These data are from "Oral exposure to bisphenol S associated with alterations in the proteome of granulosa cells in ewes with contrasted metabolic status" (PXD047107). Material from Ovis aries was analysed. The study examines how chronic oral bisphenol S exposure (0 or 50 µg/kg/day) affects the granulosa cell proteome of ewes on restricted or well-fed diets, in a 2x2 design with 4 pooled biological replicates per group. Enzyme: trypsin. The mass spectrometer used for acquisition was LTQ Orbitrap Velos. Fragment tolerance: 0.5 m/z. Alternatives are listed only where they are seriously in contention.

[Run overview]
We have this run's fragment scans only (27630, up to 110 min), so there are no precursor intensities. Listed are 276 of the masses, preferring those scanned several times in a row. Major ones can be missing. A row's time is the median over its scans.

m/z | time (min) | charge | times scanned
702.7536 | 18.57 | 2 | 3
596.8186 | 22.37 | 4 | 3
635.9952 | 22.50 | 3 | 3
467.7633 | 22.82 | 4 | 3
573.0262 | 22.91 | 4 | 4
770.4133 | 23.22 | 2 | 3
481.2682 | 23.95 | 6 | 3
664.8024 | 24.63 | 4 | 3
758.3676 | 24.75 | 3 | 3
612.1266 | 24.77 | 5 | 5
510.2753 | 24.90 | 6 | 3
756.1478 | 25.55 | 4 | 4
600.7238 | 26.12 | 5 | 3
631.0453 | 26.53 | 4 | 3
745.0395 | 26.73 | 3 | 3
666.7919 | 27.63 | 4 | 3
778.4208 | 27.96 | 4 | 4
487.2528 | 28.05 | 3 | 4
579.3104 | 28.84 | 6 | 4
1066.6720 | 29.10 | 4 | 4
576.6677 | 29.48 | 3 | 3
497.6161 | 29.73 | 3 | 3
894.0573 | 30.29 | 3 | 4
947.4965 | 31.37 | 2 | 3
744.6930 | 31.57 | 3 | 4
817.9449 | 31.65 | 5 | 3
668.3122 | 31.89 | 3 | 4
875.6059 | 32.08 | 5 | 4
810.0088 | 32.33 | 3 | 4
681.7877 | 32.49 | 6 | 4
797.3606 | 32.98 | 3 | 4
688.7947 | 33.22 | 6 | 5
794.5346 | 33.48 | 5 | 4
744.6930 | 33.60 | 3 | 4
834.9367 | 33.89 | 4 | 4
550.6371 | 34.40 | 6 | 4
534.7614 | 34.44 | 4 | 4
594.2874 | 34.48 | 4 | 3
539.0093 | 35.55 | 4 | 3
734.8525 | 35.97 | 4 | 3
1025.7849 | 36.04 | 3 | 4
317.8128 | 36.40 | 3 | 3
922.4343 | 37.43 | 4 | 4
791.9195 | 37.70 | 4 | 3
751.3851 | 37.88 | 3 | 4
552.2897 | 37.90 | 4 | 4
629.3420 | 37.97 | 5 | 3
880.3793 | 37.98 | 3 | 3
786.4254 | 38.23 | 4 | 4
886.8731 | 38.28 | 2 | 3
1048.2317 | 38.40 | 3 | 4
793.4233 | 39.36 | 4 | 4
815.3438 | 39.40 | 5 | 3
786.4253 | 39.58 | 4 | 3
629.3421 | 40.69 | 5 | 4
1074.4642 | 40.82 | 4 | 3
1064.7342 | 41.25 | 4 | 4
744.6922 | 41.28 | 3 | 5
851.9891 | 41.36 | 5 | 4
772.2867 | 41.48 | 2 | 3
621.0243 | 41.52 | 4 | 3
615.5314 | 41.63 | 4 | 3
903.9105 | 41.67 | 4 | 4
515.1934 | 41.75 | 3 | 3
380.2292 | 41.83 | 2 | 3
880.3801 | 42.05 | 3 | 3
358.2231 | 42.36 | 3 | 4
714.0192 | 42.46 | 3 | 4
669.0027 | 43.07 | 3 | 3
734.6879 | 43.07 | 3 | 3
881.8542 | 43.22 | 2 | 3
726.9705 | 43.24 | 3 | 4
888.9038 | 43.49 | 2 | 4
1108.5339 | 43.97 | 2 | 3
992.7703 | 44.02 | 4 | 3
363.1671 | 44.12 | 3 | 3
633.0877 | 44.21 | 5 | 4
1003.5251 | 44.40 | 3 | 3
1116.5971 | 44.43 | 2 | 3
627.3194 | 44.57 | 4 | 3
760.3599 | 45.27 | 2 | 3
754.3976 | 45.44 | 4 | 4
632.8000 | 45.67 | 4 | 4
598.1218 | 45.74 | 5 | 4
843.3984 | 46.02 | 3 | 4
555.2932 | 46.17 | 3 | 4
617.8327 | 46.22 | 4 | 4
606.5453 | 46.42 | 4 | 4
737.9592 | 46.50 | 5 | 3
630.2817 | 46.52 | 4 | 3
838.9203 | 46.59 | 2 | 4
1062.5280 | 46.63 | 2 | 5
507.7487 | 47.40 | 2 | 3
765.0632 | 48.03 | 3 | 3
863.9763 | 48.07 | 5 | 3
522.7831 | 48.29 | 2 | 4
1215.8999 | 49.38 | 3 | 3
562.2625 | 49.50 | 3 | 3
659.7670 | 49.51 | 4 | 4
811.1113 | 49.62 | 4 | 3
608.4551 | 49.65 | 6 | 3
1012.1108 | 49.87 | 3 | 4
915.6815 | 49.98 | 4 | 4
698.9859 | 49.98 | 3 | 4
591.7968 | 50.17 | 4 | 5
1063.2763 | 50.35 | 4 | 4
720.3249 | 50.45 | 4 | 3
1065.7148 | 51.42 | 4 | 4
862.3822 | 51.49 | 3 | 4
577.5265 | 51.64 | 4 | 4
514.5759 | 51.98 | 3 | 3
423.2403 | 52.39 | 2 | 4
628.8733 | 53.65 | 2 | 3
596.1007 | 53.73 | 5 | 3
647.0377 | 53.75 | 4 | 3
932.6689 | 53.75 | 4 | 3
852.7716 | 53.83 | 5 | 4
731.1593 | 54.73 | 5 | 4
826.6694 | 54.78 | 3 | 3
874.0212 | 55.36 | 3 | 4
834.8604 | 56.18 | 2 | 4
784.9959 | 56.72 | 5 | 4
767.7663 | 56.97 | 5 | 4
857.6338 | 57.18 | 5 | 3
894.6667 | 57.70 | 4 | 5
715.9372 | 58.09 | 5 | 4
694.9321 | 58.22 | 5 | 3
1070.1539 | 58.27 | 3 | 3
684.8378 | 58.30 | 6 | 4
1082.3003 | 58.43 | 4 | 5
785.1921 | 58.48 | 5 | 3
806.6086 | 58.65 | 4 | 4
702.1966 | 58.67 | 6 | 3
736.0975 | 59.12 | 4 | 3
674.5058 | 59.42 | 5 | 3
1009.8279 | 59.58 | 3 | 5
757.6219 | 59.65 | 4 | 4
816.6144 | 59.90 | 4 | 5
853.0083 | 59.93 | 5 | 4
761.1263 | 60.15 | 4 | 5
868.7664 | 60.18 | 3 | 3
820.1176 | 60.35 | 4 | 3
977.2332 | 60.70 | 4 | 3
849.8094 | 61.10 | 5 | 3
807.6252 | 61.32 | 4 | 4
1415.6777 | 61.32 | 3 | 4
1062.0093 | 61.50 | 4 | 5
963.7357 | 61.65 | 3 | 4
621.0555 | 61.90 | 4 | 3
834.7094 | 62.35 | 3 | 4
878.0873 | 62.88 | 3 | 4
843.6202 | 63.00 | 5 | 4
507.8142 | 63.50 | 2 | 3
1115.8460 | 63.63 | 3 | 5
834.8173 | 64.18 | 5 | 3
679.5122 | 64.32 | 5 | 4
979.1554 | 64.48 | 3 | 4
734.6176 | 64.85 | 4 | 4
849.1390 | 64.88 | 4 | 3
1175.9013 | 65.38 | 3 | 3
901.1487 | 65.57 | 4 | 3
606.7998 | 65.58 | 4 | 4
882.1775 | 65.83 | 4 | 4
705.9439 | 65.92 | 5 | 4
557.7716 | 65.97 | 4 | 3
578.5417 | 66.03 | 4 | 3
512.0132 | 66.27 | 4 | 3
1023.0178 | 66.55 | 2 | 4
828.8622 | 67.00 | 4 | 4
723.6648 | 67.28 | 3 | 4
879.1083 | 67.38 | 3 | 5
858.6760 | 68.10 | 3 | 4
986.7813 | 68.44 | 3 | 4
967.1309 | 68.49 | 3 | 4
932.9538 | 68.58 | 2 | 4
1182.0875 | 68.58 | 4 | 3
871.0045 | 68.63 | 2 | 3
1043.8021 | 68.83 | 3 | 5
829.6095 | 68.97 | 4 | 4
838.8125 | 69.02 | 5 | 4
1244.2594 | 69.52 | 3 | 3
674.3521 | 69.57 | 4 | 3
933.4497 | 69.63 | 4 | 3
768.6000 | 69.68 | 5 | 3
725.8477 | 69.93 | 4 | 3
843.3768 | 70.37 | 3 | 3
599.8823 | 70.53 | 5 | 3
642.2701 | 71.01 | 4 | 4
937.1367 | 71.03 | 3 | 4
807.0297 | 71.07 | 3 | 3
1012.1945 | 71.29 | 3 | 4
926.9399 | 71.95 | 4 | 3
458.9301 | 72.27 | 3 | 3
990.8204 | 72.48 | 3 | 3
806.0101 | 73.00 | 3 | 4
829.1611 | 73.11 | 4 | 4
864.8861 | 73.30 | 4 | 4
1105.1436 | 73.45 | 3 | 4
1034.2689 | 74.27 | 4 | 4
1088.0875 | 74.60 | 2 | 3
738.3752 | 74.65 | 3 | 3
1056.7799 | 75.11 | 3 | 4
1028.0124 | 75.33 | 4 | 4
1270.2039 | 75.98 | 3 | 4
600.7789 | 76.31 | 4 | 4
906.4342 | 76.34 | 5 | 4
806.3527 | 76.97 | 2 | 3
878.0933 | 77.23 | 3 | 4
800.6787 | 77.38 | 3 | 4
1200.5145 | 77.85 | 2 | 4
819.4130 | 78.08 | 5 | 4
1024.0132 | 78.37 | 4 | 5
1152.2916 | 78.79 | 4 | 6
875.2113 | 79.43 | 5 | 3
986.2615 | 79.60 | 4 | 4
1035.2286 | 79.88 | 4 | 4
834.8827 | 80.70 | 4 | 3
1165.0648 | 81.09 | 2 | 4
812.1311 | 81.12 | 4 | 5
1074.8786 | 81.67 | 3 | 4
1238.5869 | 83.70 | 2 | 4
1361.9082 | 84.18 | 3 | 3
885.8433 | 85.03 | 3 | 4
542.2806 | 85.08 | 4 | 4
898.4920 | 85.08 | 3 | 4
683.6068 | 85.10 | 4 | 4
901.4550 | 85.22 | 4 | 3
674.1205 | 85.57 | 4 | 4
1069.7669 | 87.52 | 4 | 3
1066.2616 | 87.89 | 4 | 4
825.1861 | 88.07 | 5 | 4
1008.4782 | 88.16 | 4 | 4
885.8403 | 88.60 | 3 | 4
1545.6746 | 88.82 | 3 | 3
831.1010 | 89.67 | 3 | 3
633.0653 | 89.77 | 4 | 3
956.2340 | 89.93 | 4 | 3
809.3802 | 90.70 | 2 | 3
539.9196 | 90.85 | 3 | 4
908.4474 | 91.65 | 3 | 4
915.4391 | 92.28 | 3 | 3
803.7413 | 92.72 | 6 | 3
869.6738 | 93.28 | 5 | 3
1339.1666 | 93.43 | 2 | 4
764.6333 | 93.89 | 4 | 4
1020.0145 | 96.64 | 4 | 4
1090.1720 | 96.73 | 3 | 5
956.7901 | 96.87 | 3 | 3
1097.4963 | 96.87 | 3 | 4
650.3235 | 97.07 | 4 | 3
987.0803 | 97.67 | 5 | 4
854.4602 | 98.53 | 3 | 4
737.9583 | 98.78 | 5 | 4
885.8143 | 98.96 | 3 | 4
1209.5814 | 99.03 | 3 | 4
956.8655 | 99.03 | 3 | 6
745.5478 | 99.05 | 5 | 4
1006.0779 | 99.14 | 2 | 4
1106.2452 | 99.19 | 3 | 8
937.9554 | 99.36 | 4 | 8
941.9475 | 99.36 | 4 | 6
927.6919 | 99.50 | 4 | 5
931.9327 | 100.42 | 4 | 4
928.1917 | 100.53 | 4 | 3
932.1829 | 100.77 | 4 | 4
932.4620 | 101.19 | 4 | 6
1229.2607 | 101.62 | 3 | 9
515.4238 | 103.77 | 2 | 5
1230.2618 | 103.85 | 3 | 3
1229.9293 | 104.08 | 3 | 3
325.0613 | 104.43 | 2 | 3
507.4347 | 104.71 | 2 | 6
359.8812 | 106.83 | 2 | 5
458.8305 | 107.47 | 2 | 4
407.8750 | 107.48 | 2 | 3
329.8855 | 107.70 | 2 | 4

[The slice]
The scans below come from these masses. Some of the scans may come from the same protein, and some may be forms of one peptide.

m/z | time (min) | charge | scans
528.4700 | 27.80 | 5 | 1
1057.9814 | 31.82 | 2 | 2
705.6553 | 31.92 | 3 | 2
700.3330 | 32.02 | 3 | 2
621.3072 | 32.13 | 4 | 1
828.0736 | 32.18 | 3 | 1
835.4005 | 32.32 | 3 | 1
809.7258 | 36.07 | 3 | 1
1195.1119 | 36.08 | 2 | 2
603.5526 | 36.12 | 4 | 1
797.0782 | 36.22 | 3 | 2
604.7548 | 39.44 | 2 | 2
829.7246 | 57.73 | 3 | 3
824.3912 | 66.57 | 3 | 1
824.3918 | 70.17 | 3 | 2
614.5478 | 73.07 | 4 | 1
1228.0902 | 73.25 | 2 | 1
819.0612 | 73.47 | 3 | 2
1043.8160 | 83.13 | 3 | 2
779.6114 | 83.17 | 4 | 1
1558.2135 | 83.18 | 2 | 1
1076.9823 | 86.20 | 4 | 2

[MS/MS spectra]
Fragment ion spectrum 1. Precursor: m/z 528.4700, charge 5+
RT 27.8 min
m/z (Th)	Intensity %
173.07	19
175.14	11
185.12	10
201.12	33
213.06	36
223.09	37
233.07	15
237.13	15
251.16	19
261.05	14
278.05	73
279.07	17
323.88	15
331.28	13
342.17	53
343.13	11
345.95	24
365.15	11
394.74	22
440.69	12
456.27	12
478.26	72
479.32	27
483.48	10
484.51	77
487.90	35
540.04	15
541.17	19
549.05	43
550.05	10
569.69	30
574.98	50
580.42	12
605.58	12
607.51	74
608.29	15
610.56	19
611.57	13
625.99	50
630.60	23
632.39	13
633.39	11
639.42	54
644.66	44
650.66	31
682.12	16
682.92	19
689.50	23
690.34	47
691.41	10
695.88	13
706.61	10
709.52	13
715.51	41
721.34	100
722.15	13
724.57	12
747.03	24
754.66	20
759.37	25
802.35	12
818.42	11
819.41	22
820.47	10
Match: ISYNPDEPSKPSNIESATKNYKR [confident, 99%]
From: Fibrinogen gamma chain (FGG, A0AC11BYL8)
Peak labels:
- 173.07: a2
- 175.14: y1
- 201.12: b2
- 478.26: b4
- 479.32: b4 isotope
- 484.51: y8^2
- 549.05: y9^2
- 580.42: y4
- 607.51: y16^3
- 650.66: y17^3
- 690.34: b6
- 691.41: b6 isotope
- 715.51: b13^2
- 721.34: y19^3
- 754.66: y13^2
- 802.35: b7-NH3
- 818.42: y14^2
- 819.41: b7
- 820.47: b7 isotope

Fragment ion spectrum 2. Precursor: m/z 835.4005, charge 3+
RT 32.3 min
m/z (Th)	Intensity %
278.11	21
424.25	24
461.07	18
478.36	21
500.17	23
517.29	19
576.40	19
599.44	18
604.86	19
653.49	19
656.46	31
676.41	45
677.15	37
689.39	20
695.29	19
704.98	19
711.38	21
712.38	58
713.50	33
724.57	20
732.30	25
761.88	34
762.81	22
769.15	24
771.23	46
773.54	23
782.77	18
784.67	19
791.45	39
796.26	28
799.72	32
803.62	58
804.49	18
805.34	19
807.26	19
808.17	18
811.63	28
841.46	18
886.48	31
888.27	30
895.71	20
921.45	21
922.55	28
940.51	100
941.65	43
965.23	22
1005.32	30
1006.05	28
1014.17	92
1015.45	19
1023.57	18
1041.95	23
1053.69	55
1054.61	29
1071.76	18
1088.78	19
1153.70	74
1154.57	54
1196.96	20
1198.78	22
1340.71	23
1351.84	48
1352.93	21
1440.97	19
Match: ISYNPDEPSKPSNIESATKNYK plus a sodium ion in place of a proton (+21.982 Da), site not determined [tentative, 40%]
From: Fibrinogen gamma chain (FGG, A0AC11BYL8), if the peptide is right
Peak labels:
- 424.25: y3
- 478.36: b4
- 653.49: y5
- 676.41: y12^2
- 724.57: y6
- 769.15: y20^3
- 811.63: y7
- 841.46: b7
- 921.45: b8-NH3
- 922.55: y8-H2O
- 940.51: y8
- 941.65: y8 isotope
- 1005.32: y18-H2O^2
- 1014.17: y18^2
- 1053.69: y9
- 1054.61: y9 isotope
- 1153.70: b10
- 1154.57: b10 isotope
- 1351.84: y12
- 1352.93: y12 isotope

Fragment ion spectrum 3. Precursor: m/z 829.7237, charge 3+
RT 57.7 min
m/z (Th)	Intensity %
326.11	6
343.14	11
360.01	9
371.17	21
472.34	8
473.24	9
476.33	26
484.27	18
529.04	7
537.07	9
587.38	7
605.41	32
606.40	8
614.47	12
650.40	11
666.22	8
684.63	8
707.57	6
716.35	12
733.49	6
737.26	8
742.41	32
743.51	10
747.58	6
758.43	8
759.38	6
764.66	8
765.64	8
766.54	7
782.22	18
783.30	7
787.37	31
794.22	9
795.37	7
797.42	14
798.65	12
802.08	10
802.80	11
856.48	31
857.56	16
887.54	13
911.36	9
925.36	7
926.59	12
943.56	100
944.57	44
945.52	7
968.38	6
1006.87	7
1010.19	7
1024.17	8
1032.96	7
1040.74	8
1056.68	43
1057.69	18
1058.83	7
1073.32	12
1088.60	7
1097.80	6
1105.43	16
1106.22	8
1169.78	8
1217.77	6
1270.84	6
Match: M(ox)M(ox)EEIMKYETLISNHESTIR [tentative, 45%]; M(ox)MEEIM(ox)KYETLISNHESTIR [doubtful, 25%]; MM(ox)EEIM(ox)KYETLISNHESTIR [doubtful, 25%]
From: Fibrinogen gamma chain (FGG, A0AC11BYL8)
Peak labels (top candidate):
- 472.34: y8^2
- 476.33: y4
- 529.04: y9^2
- 587.38: y5-H2O
- 605.41: y5
- 606.40: y5 isotope
- 666.22: b5
- 707.57: b11-H2O^2
- 716.35: b11^2
- 742.41: y6
- 743.51: y6 isotope
- 782.22: y13^2
- 797.42: b6
- 856.48: y7
- 857.56: y7 isotope
- 911.36: y15^2
- 925.36: b7
- 926.59: y8-NH3
- 943.56: y8
- 944.57: y8 isotope
- 1056.68: y9
- 1057.69: y9 isotope
- 1169.78: y10
- 1270.84: y11

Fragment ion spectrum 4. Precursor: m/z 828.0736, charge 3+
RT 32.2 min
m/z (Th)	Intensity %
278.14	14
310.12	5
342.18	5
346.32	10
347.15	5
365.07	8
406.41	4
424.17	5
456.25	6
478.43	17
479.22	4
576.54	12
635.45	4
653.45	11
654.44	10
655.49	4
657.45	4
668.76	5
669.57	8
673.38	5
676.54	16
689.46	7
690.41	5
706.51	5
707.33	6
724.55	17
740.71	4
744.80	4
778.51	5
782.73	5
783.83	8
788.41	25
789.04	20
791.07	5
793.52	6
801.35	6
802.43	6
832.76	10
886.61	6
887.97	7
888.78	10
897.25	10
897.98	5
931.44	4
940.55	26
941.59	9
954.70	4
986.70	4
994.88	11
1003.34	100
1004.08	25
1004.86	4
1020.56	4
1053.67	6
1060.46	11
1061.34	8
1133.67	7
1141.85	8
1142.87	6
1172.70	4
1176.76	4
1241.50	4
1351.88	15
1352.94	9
Relative to scan 1, this peptide measures about 156.11 Da lighter. Shared peaks include that scan's b4. Moved by the same mass, divided by the ion's charge: that scan's y4 to 424.17 (y3 here), y13^2 to 676.54 (y12^2 here), y14^2 to 740.71 (y13^2 here).
Match: ISYNPDEPSKPSNIESATKNYK [confident, 99%]
From: Fibrinogen gamma chain (FGG, A0AC11BYL8)
Peak labels:
- 346.32: b3-H2O
- 424.17: y3
- 478.43: b4
- 635.45: y5-H2O
- 653.45: y5
- 673.38: b6-NH3
- 676.54: y12^2
- 724.55: y6
- 740.71: y13^2
- 783.83: y14^2
- 793.52: y7-H2O
- 801.35: b7-H2O
- 832.76: y15^2
- 897.25: y16^2
- 940.55: y8
- 941.59: y8 isotope
- 954.70: y17^2
- 1003.34: y18^2
- 1053.67: y9
- 1060.46: y19^2
- 1141.85: y20^2
- 1351.88: y12
- 1352.94: y12 isotope

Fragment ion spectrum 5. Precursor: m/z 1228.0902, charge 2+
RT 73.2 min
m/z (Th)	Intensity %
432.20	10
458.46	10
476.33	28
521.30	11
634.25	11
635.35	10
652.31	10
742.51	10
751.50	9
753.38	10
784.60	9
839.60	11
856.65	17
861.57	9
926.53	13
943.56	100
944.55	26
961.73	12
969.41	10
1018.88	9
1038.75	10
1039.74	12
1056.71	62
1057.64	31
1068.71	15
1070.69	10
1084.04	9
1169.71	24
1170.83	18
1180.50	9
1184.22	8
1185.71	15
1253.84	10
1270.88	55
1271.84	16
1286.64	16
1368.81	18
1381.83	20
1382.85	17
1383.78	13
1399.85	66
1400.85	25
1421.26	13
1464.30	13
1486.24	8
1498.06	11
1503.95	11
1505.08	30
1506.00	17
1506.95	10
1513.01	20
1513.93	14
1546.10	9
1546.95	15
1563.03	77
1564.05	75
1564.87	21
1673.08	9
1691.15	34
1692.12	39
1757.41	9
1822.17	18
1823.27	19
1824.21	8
Match: MMEEIMKYETLISNHESTIR [confident, 99%]
From: Fibrinogen gamma chain (FGG, A0AC11BYL8)
Peak labels:
- 458.46: y4-H2O
- 521.30: b4
- 742.51: y6
- 839.60: y7-NH3
- 856.65: y7
- 943.56: y8
- 944.55: y8 isotope
- 1038.75: y9-H2O or b8-H2O
- 1039.74: y9-NH3 or b8-NH3
- 1056.71: y9 or b8
- 1169.71: y10
- 1170.83: y10 isotope
- 1185.71: b9
- 1253.84: y11-NH3
- 1270.88: y11
- 1271.84: y11 isotope
- 1286.64: b10
- 1381.83: b11-H2O
- 1399.85: y12 or b11
- 1513.01: b12
- 1513.93: b12 isotope
- 1563.03: y13
- 1564.05: y13 isotope
- 1673.08: y14-H2O
- 1691.15: y14
- 1692.12: y14 isotope
- 1822.17: y15
- 1823.27: y15 isotope

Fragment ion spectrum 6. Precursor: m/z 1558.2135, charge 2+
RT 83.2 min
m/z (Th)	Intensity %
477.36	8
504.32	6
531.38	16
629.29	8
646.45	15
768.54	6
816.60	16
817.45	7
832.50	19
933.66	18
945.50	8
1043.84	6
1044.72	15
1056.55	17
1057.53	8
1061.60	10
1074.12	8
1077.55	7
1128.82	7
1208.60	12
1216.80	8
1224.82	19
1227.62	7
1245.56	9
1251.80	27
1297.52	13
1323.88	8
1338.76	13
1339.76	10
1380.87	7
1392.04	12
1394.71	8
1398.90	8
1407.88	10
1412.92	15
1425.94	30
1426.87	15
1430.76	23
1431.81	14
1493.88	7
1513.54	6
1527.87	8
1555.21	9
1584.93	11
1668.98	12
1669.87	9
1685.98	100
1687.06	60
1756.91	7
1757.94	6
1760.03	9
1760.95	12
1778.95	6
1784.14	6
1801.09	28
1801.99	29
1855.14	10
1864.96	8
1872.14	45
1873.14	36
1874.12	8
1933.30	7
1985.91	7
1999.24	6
Match: FGSYC(cam)PTTC(cam)GIADFLSNYQTSVDKDLR [confident, 99%]
From: Fibrinogen gamma chain (FGG, A0AC11BYL8)
Peak labels:
- 531.38: y4
- 646.45: y5
- 832.50: y7
- 933.66: y8
- 1043.84: y9-H2O
- 1044.72: y9-NH3
- 1056.55: b9-H2O
- 1057.53: b9-H2O isotope
- 1061.60: y9
- 1216.80: a11
- 1224.82: y10
- 1227.62: b11-NH3
- 1297.52: b12-H2O
- 1338.76: y11
- 1339.76: y11 isotope
- 1407.88: y12-H2O
- 1412.92: y24^2
- 1425.94: y12
- 1426.87: y12 isotope
- 1430.76: b13
- 1431.81: b13 isotope
- 1668.98: y14-NH3
- 1669.87: y14-NH3 isotope
- 1685.98: y14
- 1687.06: y14 isotope
- 1760.03: b16-H2O
- 1784.14: y15-NH3
- 1801.09: y15
- 1801.99: y15 isotope
- 1855.14: y16-NH3
- 1872.14: y16
- 1873.14: y16 isotope

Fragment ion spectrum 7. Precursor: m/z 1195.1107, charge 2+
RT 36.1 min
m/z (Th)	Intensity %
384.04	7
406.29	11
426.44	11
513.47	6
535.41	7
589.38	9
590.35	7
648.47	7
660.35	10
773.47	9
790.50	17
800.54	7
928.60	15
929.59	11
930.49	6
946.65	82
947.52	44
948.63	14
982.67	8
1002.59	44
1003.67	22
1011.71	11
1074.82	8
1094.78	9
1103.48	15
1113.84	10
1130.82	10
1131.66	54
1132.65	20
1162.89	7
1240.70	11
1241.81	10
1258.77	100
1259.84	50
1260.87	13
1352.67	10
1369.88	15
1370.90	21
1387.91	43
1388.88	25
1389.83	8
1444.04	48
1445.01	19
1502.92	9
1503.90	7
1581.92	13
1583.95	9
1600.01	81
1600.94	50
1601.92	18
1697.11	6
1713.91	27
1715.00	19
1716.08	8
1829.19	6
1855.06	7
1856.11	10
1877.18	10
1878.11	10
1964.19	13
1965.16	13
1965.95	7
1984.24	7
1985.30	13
Match: AIKISYNPDEPSKPSNIESATK [confident, 99%]
From: Fibrinogen gamma chain (FGG, A0AC11BYL8)
Peak labels:
- 406.29: y4
- 426.44: b4
- 513.47: b5
- 535.41: y5
- 773.47: b7-NH3
- 790.50: b7
- 800.54: y15^2
- 928.60: y9-H2O
- 946.65: y9
- 947.52: y9 isotope
- 982.67: y18^2
- 1002.59: b9
- 1003.67: b9 isotope
- 1074.82: y10
- 1131.66: b10
- 1132.65: b10 isotope
- 1240.70: y12-H2O
- 1241.81: y12-H2O isotope
- 1258.77: y12
- 1259.84: y12 isotope
- 1369.88: y13-H2O
- 1387.91: y13
- 1388.88: y13 isotope
- 1502.92: y14
- 1503.90: y14 isotope
- 1581.92: y15-H2O
- 1600.01: y15
- 1600.94: y15 isotope
- 1713.91: y16
- 1715.00: y16 isotope
- 1855.06: b17
- 1856.11: b17 isotope
- 1877.18: y17
- 1878.11: y17 isotope
- 1964.19: y18
- 1965.16: y18 isotope
- 1984.24: b18

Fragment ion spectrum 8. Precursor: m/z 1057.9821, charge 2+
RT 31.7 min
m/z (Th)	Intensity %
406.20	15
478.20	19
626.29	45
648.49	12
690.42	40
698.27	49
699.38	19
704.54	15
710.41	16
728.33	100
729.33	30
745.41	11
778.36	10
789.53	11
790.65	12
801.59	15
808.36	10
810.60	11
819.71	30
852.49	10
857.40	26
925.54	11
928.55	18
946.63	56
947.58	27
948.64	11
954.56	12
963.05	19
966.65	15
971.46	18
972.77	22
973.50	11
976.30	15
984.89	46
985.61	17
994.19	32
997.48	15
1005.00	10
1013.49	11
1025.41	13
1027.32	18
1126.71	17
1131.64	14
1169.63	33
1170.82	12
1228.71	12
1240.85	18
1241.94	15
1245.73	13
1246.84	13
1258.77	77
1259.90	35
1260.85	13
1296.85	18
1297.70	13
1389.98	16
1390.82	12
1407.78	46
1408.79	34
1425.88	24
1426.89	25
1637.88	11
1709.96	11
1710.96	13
Compared with scan 7, the neutral mass is about 274.26 Da lighter. Recurring here: scan 7's y4, y9 and y12. Shifted by that mass: that scan's b9 to 728.33 (b6 here), b10 to 857.40 (b7 here), b18 to 1709.96 (b15 here).
Match: ISYNPDEPSKPSNIESATK + a calcium ion in place of two protons (+37.947 Da) (site open) [fairly confident, 90%]
From: Fibrinogen gamma chain (FGG, A0AC11BYL8)
Peak labels:
- 406.20: y4
- 478.20: b4
- 648.49: y6
- 710.41: b6-H2O
- 728.33: b6
- 729.33: b6 isotope
- 745.41: y7-NH3
- 819.71: y15^2
- 857.40: b7
- 928.55: y9-H2O
- 946.63: y9
- 947.58: y9 isotope
- 954.56: b8
- 984.89: b18^2
- 1013.49: a9
- 1169.63: b10
- 1170.82: b10 isotope
- 1258.77: y12
- 1259.90: y12 isotope
- 1637.88: y15
- 1709.96: b15
- 1710.96: b15 isotope

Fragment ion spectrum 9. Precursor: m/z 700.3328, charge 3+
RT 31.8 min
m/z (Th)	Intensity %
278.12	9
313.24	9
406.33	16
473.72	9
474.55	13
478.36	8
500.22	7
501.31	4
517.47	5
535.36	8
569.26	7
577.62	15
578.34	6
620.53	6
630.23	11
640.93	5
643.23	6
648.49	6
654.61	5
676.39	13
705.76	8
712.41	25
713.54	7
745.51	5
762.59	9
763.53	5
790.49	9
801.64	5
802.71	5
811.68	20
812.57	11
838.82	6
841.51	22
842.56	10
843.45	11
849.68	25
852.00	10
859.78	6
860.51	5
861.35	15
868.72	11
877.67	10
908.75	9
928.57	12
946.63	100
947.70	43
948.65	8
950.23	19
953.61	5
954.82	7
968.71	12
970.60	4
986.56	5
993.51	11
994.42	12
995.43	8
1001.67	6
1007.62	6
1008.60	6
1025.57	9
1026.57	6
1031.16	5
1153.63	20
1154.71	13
Relative to scan 8, the neutral mass is about 15.97 Da lighter. Recurring here: that scan's b4, y4, y6 and y9. Moved by the same mass, divided by the ion's charge: scan 8's b7 to 841.51, b10 to 1153.63, y15^2 to 811.68.
Match: ISYNPDEPSKPSNIESATK and a sodium ion in place of a proton (+21.982 Da), position not fixed by the fragments [fairly confident, 90%]
From: Fibrinogen gamma chain (FGG, A0AC11BYL8)
Peak labels:
- 406.33: y4
- 473.72: y9^2
- 478.36: b4
- 517.47: y5-H2O
- 535.36: y5
- 577.62: b10^2
- 630.23: y12^2
- 648.49: y6
- 705.76: y13^2
- 745.51: y7-NH3
- 762.59: y7
- 763.53: y7 isotope
- 811.68: y15^2
- 841.51: b7
- 842.56: b7 isotope
- 849.68: y8
- 868.72: y16^2
- 928.57: y9-H2O
- 946.63: y9
- 947.70: y9 isotope
- 950.23: y17^2
- 993.51: y18^2
- 1007.62: b9-H2O
- 1025.57: b9
- 1026.57: b9 isotope
- 1153.63: b10
- 1154.71: b10 isotope

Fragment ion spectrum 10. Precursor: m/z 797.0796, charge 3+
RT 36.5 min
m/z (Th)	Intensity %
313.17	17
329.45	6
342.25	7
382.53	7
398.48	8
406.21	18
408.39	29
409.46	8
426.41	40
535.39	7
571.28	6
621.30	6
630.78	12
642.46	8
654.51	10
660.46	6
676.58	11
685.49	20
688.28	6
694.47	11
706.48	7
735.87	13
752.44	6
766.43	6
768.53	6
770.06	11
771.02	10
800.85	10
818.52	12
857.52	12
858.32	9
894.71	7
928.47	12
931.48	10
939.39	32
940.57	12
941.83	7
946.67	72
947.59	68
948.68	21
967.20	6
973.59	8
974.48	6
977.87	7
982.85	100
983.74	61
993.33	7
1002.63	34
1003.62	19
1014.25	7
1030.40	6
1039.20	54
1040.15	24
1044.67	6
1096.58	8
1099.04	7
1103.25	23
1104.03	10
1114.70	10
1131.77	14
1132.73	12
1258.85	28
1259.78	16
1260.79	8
Same neutral mass as scan 7, at another charge and at about the same time. Shared peaks include that scan's b9, b10, y4, y5, y9, y12, y15^2 and y18^2.
Match: AIKISYNPDEPSKPSNIESATK [confident, 99%]
From: Fibrinogen gamma chain (FGG, A0AC11BYL8)
Peak labels:
- 313.17: b3
- 398.48: a4
- 406.21: y4
- 408.39: b4-H2O
- 409.46: b4-H2O isotope
- 426.41: b4
- 535.39: y5
- 676.58: b6
- 694.47: y13^2
- 735.87: y20^3
- 800.85: y15^2
- 857.52: y16^2
- 928.47: b17^2 or y9-H2O
- 939.39: y17^2
- 946.67: y9
- 973.59: y18-H2O^2
- 982.85: y18^2
- 1002.63: b9
- 1003.62: b9 isotope
- 1039.20: y19^2
- 1103.25: y20^2
- 1114.70: b10-NH3
- 1131.77: b10
- 1132.73: b10 isotope
- 1258.85: y12
- 1259.78: y12 isotope

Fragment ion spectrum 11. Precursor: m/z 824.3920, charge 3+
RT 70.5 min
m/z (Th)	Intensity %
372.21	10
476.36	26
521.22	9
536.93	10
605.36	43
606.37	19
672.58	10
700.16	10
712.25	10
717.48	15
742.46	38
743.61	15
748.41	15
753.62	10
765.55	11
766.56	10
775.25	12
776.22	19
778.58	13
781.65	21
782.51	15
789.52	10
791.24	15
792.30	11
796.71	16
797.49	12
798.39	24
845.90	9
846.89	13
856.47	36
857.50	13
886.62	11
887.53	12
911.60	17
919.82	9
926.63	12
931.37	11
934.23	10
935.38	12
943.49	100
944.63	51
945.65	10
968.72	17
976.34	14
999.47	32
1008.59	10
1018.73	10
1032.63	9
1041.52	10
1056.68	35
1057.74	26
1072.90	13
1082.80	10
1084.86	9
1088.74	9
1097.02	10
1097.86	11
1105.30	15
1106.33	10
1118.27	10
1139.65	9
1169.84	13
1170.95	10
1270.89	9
Match: M(ox)MEEIMKYETLISNHESTIR [tentative, 40%]; MM(ox)EEIMKYETLISNHESTIR [doubtful, 35%]; MMEEIM(ox)KYETLISNHESTIR [doubtful, 25%]
From: Fibrinogen gamma chain (FGG, A0AC11BYL8)
Peak labels (top candidate):
- 476.36: y4
- 536.93: b8^2
- 605.36: y5
- 606.37: y5 isotope
- 742.46: y6
- 743.61: y6 isotope
- 856.47: y7
- 857.50: y7 isotope
- 911.60: y15^2
- 934.23: b15^2
- 943.49: y8
- 944.63: y8 isotope
- 1032.63: y17^2
- 1056.68: y9
- 1057.74: y9 isotope
- 1097.02: y18^2
- 1270.89: y11

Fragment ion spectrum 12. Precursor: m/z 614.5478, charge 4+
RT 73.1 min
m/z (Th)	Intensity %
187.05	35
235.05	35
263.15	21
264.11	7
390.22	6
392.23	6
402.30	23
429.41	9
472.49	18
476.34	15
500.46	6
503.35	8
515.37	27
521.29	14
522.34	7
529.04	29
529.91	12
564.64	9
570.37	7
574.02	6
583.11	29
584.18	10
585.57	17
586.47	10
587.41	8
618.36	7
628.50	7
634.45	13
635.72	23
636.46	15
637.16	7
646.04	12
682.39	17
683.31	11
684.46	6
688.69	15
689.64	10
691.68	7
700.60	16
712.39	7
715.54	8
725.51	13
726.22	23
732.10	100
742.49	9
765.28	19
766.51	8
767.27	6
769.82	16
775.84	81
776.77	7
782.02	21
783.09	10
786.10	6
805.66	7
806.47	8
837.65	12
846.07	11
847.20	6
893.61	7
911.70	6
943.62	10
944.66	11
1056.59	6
Same neutral mass as scan 5, at another charge and at about the same time. Shared peaks include scan 5's b4, y6 and y8.
Match: MMEEIMKYETLISNHESTIR [confident, 99%]
From: Fibrinogen gamma chain (FGG, A0AC11BYL8)
Peak labels:
- 235.05: a2
- 263.15: b2
- 392.23: b3
- 472.49: y8^2
- 476.34: y4
- 521.29: b4
- 529.04: b8^2 or y9^2
- 564.64: y14^3
- 585.57: y10^2
- 634.45: b5
- 646.04: y16^3
- 700.60: y12^2 or b11^2
- 732.10: y18^3
- 742.49: y6
- 765.28: b6
- 775.84: y19^3
- 782.02: y13^2
- 846.07: y14^2
- 893.61: b7
- 911.70: y15^2
- 943.62: y8

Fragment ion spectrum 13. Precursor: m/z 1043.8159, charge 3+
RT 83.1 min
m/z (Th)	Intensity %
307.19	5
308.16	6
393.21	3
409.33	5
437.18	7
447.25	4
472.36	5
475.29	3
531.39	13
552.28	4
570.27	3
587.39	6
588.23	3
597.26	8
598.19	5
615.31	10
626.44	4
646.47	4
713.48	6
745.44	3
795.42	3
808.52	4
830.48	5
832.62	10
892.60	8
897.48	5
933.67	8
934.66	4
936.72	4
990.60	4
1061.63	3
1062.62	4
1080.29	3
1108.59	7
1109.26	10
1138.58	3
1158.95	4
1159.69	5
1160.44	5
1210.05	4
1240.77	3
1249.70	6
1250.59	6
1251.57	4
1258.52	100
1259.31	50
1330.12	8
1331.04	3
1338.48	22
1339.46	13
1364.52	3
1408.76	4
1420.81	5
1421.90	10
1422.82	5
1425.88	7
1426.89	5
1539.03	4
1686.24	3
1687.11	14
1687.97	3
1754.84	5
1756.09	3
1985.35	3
Compared with scan 6, the neutral mass is about 14.01 Da heavier. The peaks in common include that scan's y4, y5, y7, y8, y9 and y12.
Match: FGSYC(cam)PTTC(pam)GIADFLSNYQTSVDKDLR [leaning, 70%]
From: Fibrinogen gamma chain (FGG, A0AC11BYL8), if the peptide is right
Peak labels:
- 437.18: b4-H2O
- 531.39: y4
- 597.26: b5-H2O
- 615.31: b5
- 646.47: y5
- 713.48: y12^2
- 745.44: y6
- 795.42: b7-H2O
- 832.62: y7
- 933.67: y8
- 934.66: y8 isotope
- 936.72: y16^2
- 1061.63: y9
- 1108.59: y19^2
- 1258.52: b11 or y22^2
- 1338.48: y23^2
- 1364.52: b24^2
- 1408.76: y12-NH3
- 1421.90: b25^2
- 1425.88: y12
- 1426.89: y12 isotope
- 1539.03: y13

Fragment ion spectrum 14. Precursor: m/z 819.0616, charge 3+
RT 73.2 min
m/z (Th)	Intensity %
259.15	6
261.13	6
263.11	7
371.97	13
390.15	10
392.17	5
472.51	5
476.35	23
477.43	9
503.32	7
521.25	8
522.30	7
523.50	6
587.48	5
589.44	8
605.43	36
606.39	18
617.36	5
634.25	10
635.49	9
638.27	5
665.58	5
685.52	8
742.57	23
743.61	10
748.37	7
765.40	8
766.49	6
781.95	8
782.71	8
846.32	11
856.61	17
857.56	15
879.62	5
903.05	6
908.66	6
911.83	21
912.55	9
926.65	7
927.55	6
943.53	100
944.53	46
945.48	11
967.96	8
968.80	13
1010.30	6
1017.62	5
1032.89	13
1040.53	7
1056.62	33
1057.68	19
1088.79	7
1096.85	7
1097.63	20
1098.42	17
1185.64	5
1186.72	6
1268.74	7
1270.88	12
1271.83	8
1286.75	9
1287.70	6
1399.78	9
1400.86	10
The same neutral mass as scan 12, at another charge and at about the same time. Shared peaks include that scan's b6, y4, y6, y8, y8^2, y13^2, y14^2 and y15^2.
Match: MMEEIMKYETLISNHESTIR [confident, 99%]
From: Fibrinogen gamma chain (FGG, A0AC11BYL8)
Peak labels:
- 263.11: b2
- 371.97: y6^2
- 392.17: b3
- 472.51: y8^2
- 476.35: y4
- 477.43: y4 isotope
- 503.32: b4-H2O
- 521.25: b4
- 587.48: y5-H2O
- 605.43: y5
- 634.25: b5
- 742.57: y6
- 743.61: y6 isotope
- 765.40: b6
- 781.95: y13^2
- 846.32: y14^2
- 856.61: y7
- 911.83: y15^2
- 943.53: y8
- 944.53: y8 isotope
- 1032.89: y17^2
- 1056.62: y9
- 1057.68: y9 isotope
- 1185.64: b9
- 1270.88: y11
- 1271.83: y11 isotope
- 1286.75: b10
- 1287.70: b10 isotope
- 1399.78: y12 or b11

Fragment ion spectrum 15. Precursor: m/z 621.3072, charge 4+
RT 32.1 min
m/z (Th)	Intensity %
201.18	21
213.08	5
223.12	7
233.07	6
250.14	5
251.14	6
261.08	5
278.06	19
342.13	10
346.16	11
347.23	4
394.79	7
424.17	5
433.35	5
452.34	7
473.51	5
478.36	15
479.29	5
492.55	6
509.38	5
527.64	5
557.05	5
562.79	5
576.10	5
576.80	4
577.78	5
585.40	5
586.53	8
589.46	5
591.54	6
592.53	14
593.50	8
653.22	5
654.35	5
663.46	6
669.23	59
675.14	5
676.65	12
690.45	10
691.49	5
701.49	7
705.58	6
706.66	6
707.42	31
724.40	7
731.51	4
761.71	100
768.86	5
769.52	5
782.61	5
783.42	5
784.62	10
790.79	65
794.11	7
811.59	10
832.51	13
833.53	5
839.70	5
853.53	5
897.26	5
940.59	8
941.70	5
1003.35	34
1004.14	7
The same neutral mass as scan 4, at another charge and at about the same time. Shared peaks include scan 4's b4, y6, y8, y12^2, y15^2 and y18^2.
Match: ISYNPDEPSKPSNIESATKNYK [confident, 99%]
From: Fibrinogen gamma chain (FGG, A0AC11BYL8)
Peak labels:
- 201.18: b2
- 478.36: b4
- 479.29: b4 isotope
- 592.53: y16-H2O^3
- 669.23: y18^3
- 676.65: y12^2
- 690.45: b6
- 691.49: b6 isotope
- 707.42: y19^3
- 724.40: y6
- 761.71: y20^3
- 790.79: y21^3
- 811.59: y7
- 832.51: y15^2
- 940.59: y8
- 941.70: y8 isotope
- 1003.35: y18^2

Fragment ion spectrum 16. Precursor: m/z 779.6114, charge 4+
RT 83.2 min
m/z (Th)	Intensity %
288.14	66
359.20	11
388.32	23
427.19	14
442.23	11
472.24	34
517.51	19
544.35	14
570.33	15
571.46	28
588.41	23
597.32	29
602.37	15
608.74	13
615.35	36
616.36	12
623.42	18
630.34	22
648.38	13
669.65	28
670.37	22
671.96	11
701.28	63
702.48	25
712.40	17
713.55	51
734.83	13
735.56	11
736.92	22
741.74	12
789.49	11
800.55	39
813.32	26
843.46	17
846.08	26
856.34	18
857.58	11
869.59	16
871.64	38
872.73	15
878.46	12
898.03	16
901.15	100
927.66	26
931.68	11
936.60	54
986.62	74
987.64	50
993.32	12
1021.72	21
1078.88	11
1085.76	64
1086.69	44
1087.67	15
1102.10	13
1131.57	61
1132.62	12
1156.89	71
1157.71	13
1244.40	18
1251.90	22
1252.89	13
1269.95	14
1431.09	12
Match: FGSYC(cam)PTTC(cam)GIADFLSNYQTSVDKDLR [fairly confident, 90%]
From: Fibrinogen gamma chain (FGG, A0AC11BYL8)
Peak labels:
- 288.14: y2
- 597.32: b5-H2O
- 615.35: b5
- 616.36: b5 isotope
- 712.40: b6
- 713.55: y12^2
- 789.49: b14^2
- 813.32: b7
- 843.46: y14^2
- 846.08: b15^2
- 901.15: y15^2
- 927.66: y16-H2O^2
- 936.60: y16^2
- 993.32: y17^2
- 1021.72: y18^2
- 1131.57: b10
- 1132.62: b10 isotope
- 1244.40: b11

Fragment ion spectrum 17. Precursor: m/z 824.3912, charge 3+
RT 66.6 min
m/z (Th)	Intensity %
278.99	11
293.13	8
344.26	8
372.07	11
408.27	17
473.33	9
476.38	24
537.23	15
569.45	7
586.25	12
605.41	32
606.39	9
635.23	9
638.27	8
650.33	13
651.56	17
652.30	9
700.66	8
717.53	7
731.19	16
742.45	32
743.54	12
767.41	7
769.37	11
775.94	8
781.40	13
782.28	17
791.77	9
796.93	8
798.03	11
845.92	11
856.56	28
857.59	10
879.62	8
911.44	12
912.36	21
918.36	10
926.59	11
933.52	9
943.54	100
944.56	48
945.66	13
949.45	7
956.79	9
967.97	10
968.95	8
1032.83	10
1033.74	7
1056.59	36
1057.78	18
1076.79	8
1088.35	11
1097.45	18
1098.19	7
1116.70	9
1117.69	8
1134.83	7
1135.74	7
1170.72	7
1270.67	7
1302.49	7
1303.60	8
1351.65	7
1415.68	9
Compared with scan 5, the neutral mass is about 15.99 Da heavier. Recurring here: that scan's y6, y7, y8 and y11. Moved by the same mass: that scan's b4 to 537.23, b10 to 1302.49.
Match: MM(ox)EEIMKYETLISNHESTIR [tentative, 60%]; M(ox)MEEIMKYETLISNHESTIR [doubtful, 35%]
From: Fibrinogen gamma chain (FGG, A0AC11BYL8)
Peak labels (top candidate):
- 408.27: b3
- 476.38: y4
- 537.23: b4
- 605.41: y5
- 606.39: y5 isotope
- 650.33: b5
- 700.66: y12^2
- 742.45: y6
- 743.54: y6 isotope
- 781.40: b6
- 782.28: y13^2
- 845.92: y14^2
- 856.56: y7
- 857.59: y7 isotope
- 911.44: y15^2
- 926.59: y8-NH3
- 943.54: y8
- 944.56: y8 isotope
- 967.97: y16^2
- 1032.83: y17^2
- 1056.59: y9
- 1057.78: y9 isotope
- 1088.35: y18-H2O^2
- 1097.45: y18^2
- 1170.72: y19^2
- 1270.67: y11
- 1302.49: b10
- 1415.68: b11

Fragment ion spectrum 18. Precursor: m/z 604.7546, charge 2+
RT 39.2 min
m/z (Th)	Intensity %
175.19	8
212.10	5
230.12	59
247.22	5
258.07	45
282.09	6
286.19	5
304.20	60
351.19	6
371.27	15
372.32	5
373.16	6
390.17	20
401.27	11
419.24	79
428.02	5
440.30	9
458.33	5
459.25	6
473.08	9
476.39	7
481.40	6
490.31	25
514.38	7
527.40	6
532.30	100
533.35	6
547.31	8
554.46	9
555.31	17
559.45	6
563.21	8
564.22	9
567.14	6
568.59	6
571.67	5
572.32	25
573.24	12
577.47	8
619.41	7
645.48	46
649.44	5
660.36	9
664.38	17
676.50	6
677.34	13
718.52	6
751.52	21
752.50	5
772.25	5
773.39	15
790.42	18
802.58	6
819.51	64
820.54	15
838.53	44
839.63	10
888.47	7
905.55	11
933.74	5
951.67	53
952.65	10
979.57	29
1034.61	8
Match: DNC(cam)C(pam)ILDER [fairly confident, 90%]
From: Fibrinogen gamma chain (FGG, A0AC11BYL8)
Peak labels:
- 175.19: y1
- 212.10: b2-H2O
- 230.12: b2
- 286.19: y2-H2O
- 304.20: y2
- 373.16: b3-NH3
- 390.17: b3
- 401.27: y3-H2O or y6-H2O^2
- 419.24: y3
- 490.31: y7^2
- 514.38: y4-H2O
- 532.30: y4
- 533.35: y4 isotope
- 564.22: b4
- 645.48: y5
- 660.36: b5-NH3
- 677.34: b5
- 773.39: b6-NH3
- 790.42: b6
- 819.51: y6
- 820.54: y6 isotope
- 888.47: b7-NH3
- 905.55: b7
- 979.57: y7
- 1034.61: b8

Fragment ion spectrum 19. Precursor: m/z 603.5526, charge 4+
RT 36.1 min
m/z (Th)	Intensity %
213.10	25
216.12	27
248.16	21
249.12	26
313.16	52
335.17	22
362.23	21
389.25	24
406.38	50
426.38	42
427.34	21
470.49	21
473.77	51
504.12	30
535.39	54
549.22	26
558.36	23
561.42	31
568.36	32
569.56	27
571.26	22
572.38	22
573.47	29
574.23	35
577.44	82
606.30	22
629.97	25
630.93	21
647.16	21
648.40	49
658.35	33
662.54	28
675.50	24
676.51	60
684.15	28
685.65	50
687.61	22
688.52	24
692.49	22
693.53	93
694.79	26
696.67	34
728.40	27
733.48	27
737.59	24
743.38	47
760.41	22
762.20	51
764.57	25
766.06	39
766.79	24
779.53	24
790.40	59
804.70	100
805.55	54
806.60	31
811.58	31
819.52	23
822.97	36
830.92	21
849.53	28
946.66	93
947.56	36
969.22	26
Relative to scan 10, the neutral mass is about 21.96 Da heavier. The peaks in common include scan 10's b3, b4, b6, y4, y5 and y9. Shifted by that mass, divided by the ion's charge: that scan's y15^2 to 811.58, y20^3 to 743.38.
Match: AIKISYNPDEPSKPSNIESATK with a sodium ion in place of a proton (+21.982 Da); the site is not settled [fairly confident, 90%]
From: Fibrinogen gamma chain (FGG, A0AC11BYL8)
Peak labels:
- 248.16: y2
- 313.16: b3
- 389.25: y4-NH3
- 406.38: y4
- 426.38: b4
- 535.39: y5
- 577.44: b10^2
- 629.97: y12^2
- 648.40: y6
- 676.51: b6
- 733.48: b13^2
- 743.38: y20^3
- 790.40: b7
- 811.58: y15^2
- 849.53: y8
- 946.66: y9
- 947.56: y9 isotope

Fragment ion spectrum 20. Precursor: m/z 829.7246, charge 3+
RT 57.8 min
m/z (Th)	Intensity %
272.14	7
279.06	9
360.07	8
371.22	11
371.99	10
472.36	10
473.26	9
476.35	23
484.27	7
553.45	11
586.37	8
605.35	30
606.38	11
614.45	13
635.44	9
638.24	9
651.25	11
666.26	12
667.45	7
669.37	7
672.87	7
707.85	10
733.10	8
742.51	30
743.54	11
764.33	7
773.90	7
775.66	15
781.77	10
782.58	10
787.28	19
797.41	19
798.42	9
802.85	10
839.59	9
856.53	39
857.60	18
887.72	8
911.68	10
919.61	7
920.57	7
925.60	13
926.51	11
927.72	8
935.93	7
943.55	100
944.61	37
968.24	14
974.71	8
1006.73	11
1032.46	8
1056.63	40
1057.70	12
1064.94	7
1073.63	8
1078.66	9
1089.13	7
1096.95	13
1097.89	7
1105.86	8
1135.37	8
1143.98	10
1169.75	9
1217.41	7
Relative to scan 5, the neutral mass is about 31.99 Da heavier. The peaks in common include scan 5's y6, y7, y8 and y10.
Match: M(ox)M(ox)EEIMKYETLISNHESTIR [confident, 99%]
From: Fibrinogen gamma chain (FGG, A0AC11BYL8)
Peak labels:
- 472.36: y8^2
- 476.35: y4
- 605.35: y5
- 606.38: y5 isotope
- 666.26: b5
- 667.45: b5 isotope
- 742.51: y6
- 743.54: y6 isotope
- 797.41: b6
- 798.42: b6 isotope
- 856.53: y7
- 857.60: y7 isotope
- 911.68: y15^2
- 925.60: b7 or y8-H2O
- 943.55: y8
- 944.61: y8 isotope
- 968.24: y16^2
- 1006.73: b16^2
- 1056.63: y9
- 1057.70: y9 isotope
- 1169.75: y10

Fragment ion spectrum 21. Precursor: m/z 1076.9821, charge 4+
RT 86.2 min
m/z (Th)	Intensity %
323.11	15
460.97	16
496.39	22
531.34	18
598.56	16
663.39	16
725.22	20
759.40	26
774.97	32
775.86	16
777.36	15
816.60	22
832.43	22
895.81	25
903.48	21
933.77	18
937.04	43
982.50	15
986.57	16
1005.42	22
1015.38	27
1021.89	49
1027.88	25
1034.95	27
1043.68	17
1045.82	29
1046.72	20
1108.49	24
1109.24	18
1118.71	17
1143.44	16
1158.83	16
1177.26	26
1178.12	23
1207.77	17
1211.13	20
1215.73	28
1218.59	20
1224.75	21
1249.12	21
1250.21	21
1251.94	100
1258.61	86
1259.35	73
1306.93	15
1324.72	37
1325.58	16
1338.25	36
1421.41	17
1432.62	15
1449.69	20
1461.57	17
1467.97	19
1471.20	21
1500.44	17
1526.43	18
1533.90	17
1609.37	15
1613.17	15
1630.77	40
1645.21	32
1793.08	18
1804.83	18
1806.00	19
Match: DNC(cam)C(cam)ILDERFGSYC(cam)PTTC(pam)GIADFLSNYQTSVDKDLR [doubtful, 35%]
From: Fibrinogen gamma chain (FGG, A0AC11BYL8), if the peptide is right
Peak labels:
- 531.34: y4
- 663.39: b5
- 832.43: y7
- 895.81: b14^2
- 1021.89: y18^2
- 1108.49: y19^2
- 1177.26: y30^3
- 1224.75: y10
- 1249.12: y22-H2O^2
- 1338.25: y23^2
- 1449.69: b12-H2O
- 1630.77: b13

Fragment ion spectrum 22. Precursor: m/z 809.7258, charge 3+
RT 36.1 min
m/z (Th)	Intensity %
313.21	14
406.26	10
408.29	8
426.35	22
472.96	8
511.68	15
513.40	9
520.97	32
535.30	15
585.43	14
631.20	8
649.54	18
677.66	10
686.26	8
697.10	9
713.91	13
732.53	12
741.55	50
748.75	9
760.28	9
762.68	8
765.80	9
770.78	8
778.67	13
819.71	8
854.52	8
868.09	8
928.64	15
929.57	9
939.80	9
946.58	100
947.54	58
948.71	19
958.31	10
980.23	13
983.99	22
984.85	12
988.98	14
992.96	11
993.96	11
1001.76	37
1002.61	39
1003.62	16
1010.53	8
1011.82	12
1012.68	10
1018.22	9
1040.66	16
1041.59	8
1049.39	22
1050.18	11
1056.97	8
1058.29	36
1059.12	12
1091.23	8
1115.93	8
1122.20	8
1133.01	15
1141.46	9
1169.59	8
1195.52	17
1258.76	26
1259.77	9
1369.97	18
Compared with scan 10, this peptide measures about 37.94 Da heavier. Recurring here: scan 10's b3, b4, y4, y5, y9 and y12. Moved by the same mass, divided by the ion's charge: scan 10's b9 to 1040.66, b10 to 1169.59, y15^2 to 819.71, y17^2 to 958.31, y18^2 to 1001.76.
Match: AIKISYNPDEPSKPSNIESATK with a calcium ion in place of two protons (+37.947 Da); the site is not settled [fairly confident, 90%]
From: Fibrinogen gamma chain (FGG, A0AC11BYL8)
Peak labels:
- 313.21: b3
- 406.26: y4
- 408.29: b4-H2O
- 426.35: b4
- 513.40: b5
- 520.97: b9^2
- 535.30: y5
- 585.43: b10^2
- 677.66: b12^2
- 732.53: b13-H2O^2
- 741.55: b13^2
- 748.75: y20^3
- 770.78: y14^2
- 819.71: y15^2
- 946.58: y9
- 947.54: y9 isotope
- 958.31: y17^2
- 1001.76: y18^2
- 1002.61: b18-H2O^2
- 1011.82: b18^2
- 1040.66: b9
- 1041.59: b9 isotope
- 1058.29: y19^2
- 1122.20: y20^2
- 1169.59: b10
- 1258.76: y12
- 1259.77: y12 isotope

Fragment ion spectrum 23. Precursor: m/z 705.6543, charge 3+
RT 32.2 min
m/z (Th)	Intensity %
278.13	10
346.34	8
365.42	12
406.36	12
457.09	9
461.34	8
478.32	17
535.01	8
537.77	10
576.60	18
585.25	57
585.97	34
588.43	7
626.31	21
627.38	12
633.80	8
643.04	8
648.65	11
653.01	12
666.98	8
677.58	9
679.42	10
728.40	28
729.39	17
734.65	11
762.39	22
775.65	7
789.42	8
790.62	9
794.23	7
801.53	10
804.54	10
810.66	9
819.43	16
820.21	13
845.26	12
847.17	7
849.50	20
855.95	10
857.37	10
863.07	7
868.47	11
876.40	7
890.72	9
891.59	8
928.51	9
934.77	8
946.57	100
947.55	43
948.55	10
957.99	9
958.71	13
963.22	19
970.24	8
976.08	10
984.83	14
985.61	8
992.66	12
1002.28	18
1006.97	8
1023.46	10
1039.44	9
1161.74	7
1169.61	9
Same neutral mass as scan 8, in a different charge state and at about the same time. Recurring here: scan 8's b4, b6, b7, b10, y4, y9 and y15^2.
Match: ISYNPDEPSKPSNIESATK + a calcium ion in place of two protons (+37.947 Da) (site open) [fairly confident, 90%]
From: Fibrinogen gamma chain (FGG, A0AC11BYL8)
Peak labels:
- 406.36: y4
- 478.32: b4
- 537.77: y10^2
- 585.25: b10^2
- 633.80: b11^2
- 677.58: b12^2
- 728.40: b6
- 734.65: b13^2
- 762.39: y7
- 819.43: y15^2
- 849.50: y8
- 857.37: b7
- 876.40: y16^2
- 934.77: b17^2
- 946.57: y9
- 947.55: y9 isotope
- 957.99: y17^2
- 976.08: b18-H2O^2
- 1023.46: b9-H2O
- 1161.74: y11
- 1169.61: b10

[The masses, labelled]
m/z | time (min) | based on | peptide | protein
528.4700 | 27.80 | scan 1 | ISYNPDEPSKPSNIESATKNYKR | FGG
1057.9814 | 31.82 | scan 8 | ISYNPDEPSKPSNIESATK plus a calcium ion in place of two protons (+37.947 Da), site not determined | FGG
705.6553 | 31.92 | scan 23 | ISYNPDEPSKPSNIESATK plus a calcium ion in place of two protons (+37.947 Da), site not determined | FGG
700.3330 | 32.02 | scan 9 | ISYNPDEPSKPSNIESATK plus a sodium ion in place of a proton (+21.982 Da), site not determined | FGG
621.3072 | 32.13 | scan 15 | ISYNPDEPSKPSNIESATKNYK | FGG
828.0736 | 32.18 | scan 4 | ISYNPDEPSKPSNIESATKNYK | FGG
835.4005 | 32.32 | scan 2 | ISYNPDEPSKPSNIESATKNYK, carrying a sodium ion in place of a proton (+21.982 Da) at an undetermined site (only a guess) | FGG, if the peptide is right
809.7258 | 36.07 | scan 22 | AIKISYNPDEPSKPSNIESATK and a calcium ion in place of two protons (+37.947 Da), position not fixed by the fragments | FGG
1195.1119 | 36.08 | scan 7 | AIKISYNPDEPSKPSNIESATK | FGG
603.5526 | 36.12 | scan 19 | AIKISYNPDEPSKPSNIESATK with a sodium ion in place of a proton (+21.982 Da); the site is not settled | FGG
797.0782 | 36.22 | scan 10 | AIKISYNPDEPSKPSNIESATK | FGG
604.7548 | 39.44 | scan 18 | DNC(cam)C(pam)ILDER | FGG
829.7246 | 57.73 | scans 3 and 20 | M(ox)M(ox)EEIMKYETLISNHESTIR | FGG
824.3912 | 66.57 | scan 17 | MM(ox)EEIMKYETLISNHESTIR (site uncertain) | FGG
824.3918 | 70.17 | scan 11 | M(ox)MEEIMKYETLISNHESTIR (site uncertain) | FGG
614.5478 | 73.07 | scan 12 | MMEEIMKYETLISNHESTIR | FGG
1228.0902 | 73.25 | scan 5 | MMEEIMKYETLISNHESTIR | FGG
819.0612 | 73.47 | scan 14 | MMEEIMKYETLISNHESTIR | FGG
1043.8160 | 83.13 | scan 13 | FGSYC(cam)PTTC(pam)GIADFLSNYQTSVDKDLR (uncertain) | FGG, if the peptide is right
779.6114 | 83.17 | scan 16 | FGSYC(cam)PTTC(cam)GIADFLSNYQTSVDKDLR | FGG
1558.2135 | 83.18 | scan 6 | FGSYC(cam)PTTC(cam)GIADFLSNYQTSVDKDLR | FGG
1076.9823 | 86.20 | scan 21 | DNC(cam)C(cam)ILDERFGSYC(cam)PTTC(pam)GIADFLSNYQTSVDKDLR (only a guess) | FGG, if the peptide is right

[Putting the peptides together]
- Scans 1, 3, 4, 5, 6, 7, 8, 9, 10, 11, 12, 14, 15, 16, 17, 18, 19, 20, 22 and 23: 7 peptides of Fibrinogen gamma chain (FGG, A0AC11BYL8). These scans cover residues 30-65 and 87-132 of its 434 residues. Scans 2, 13 and 21 may belong here too.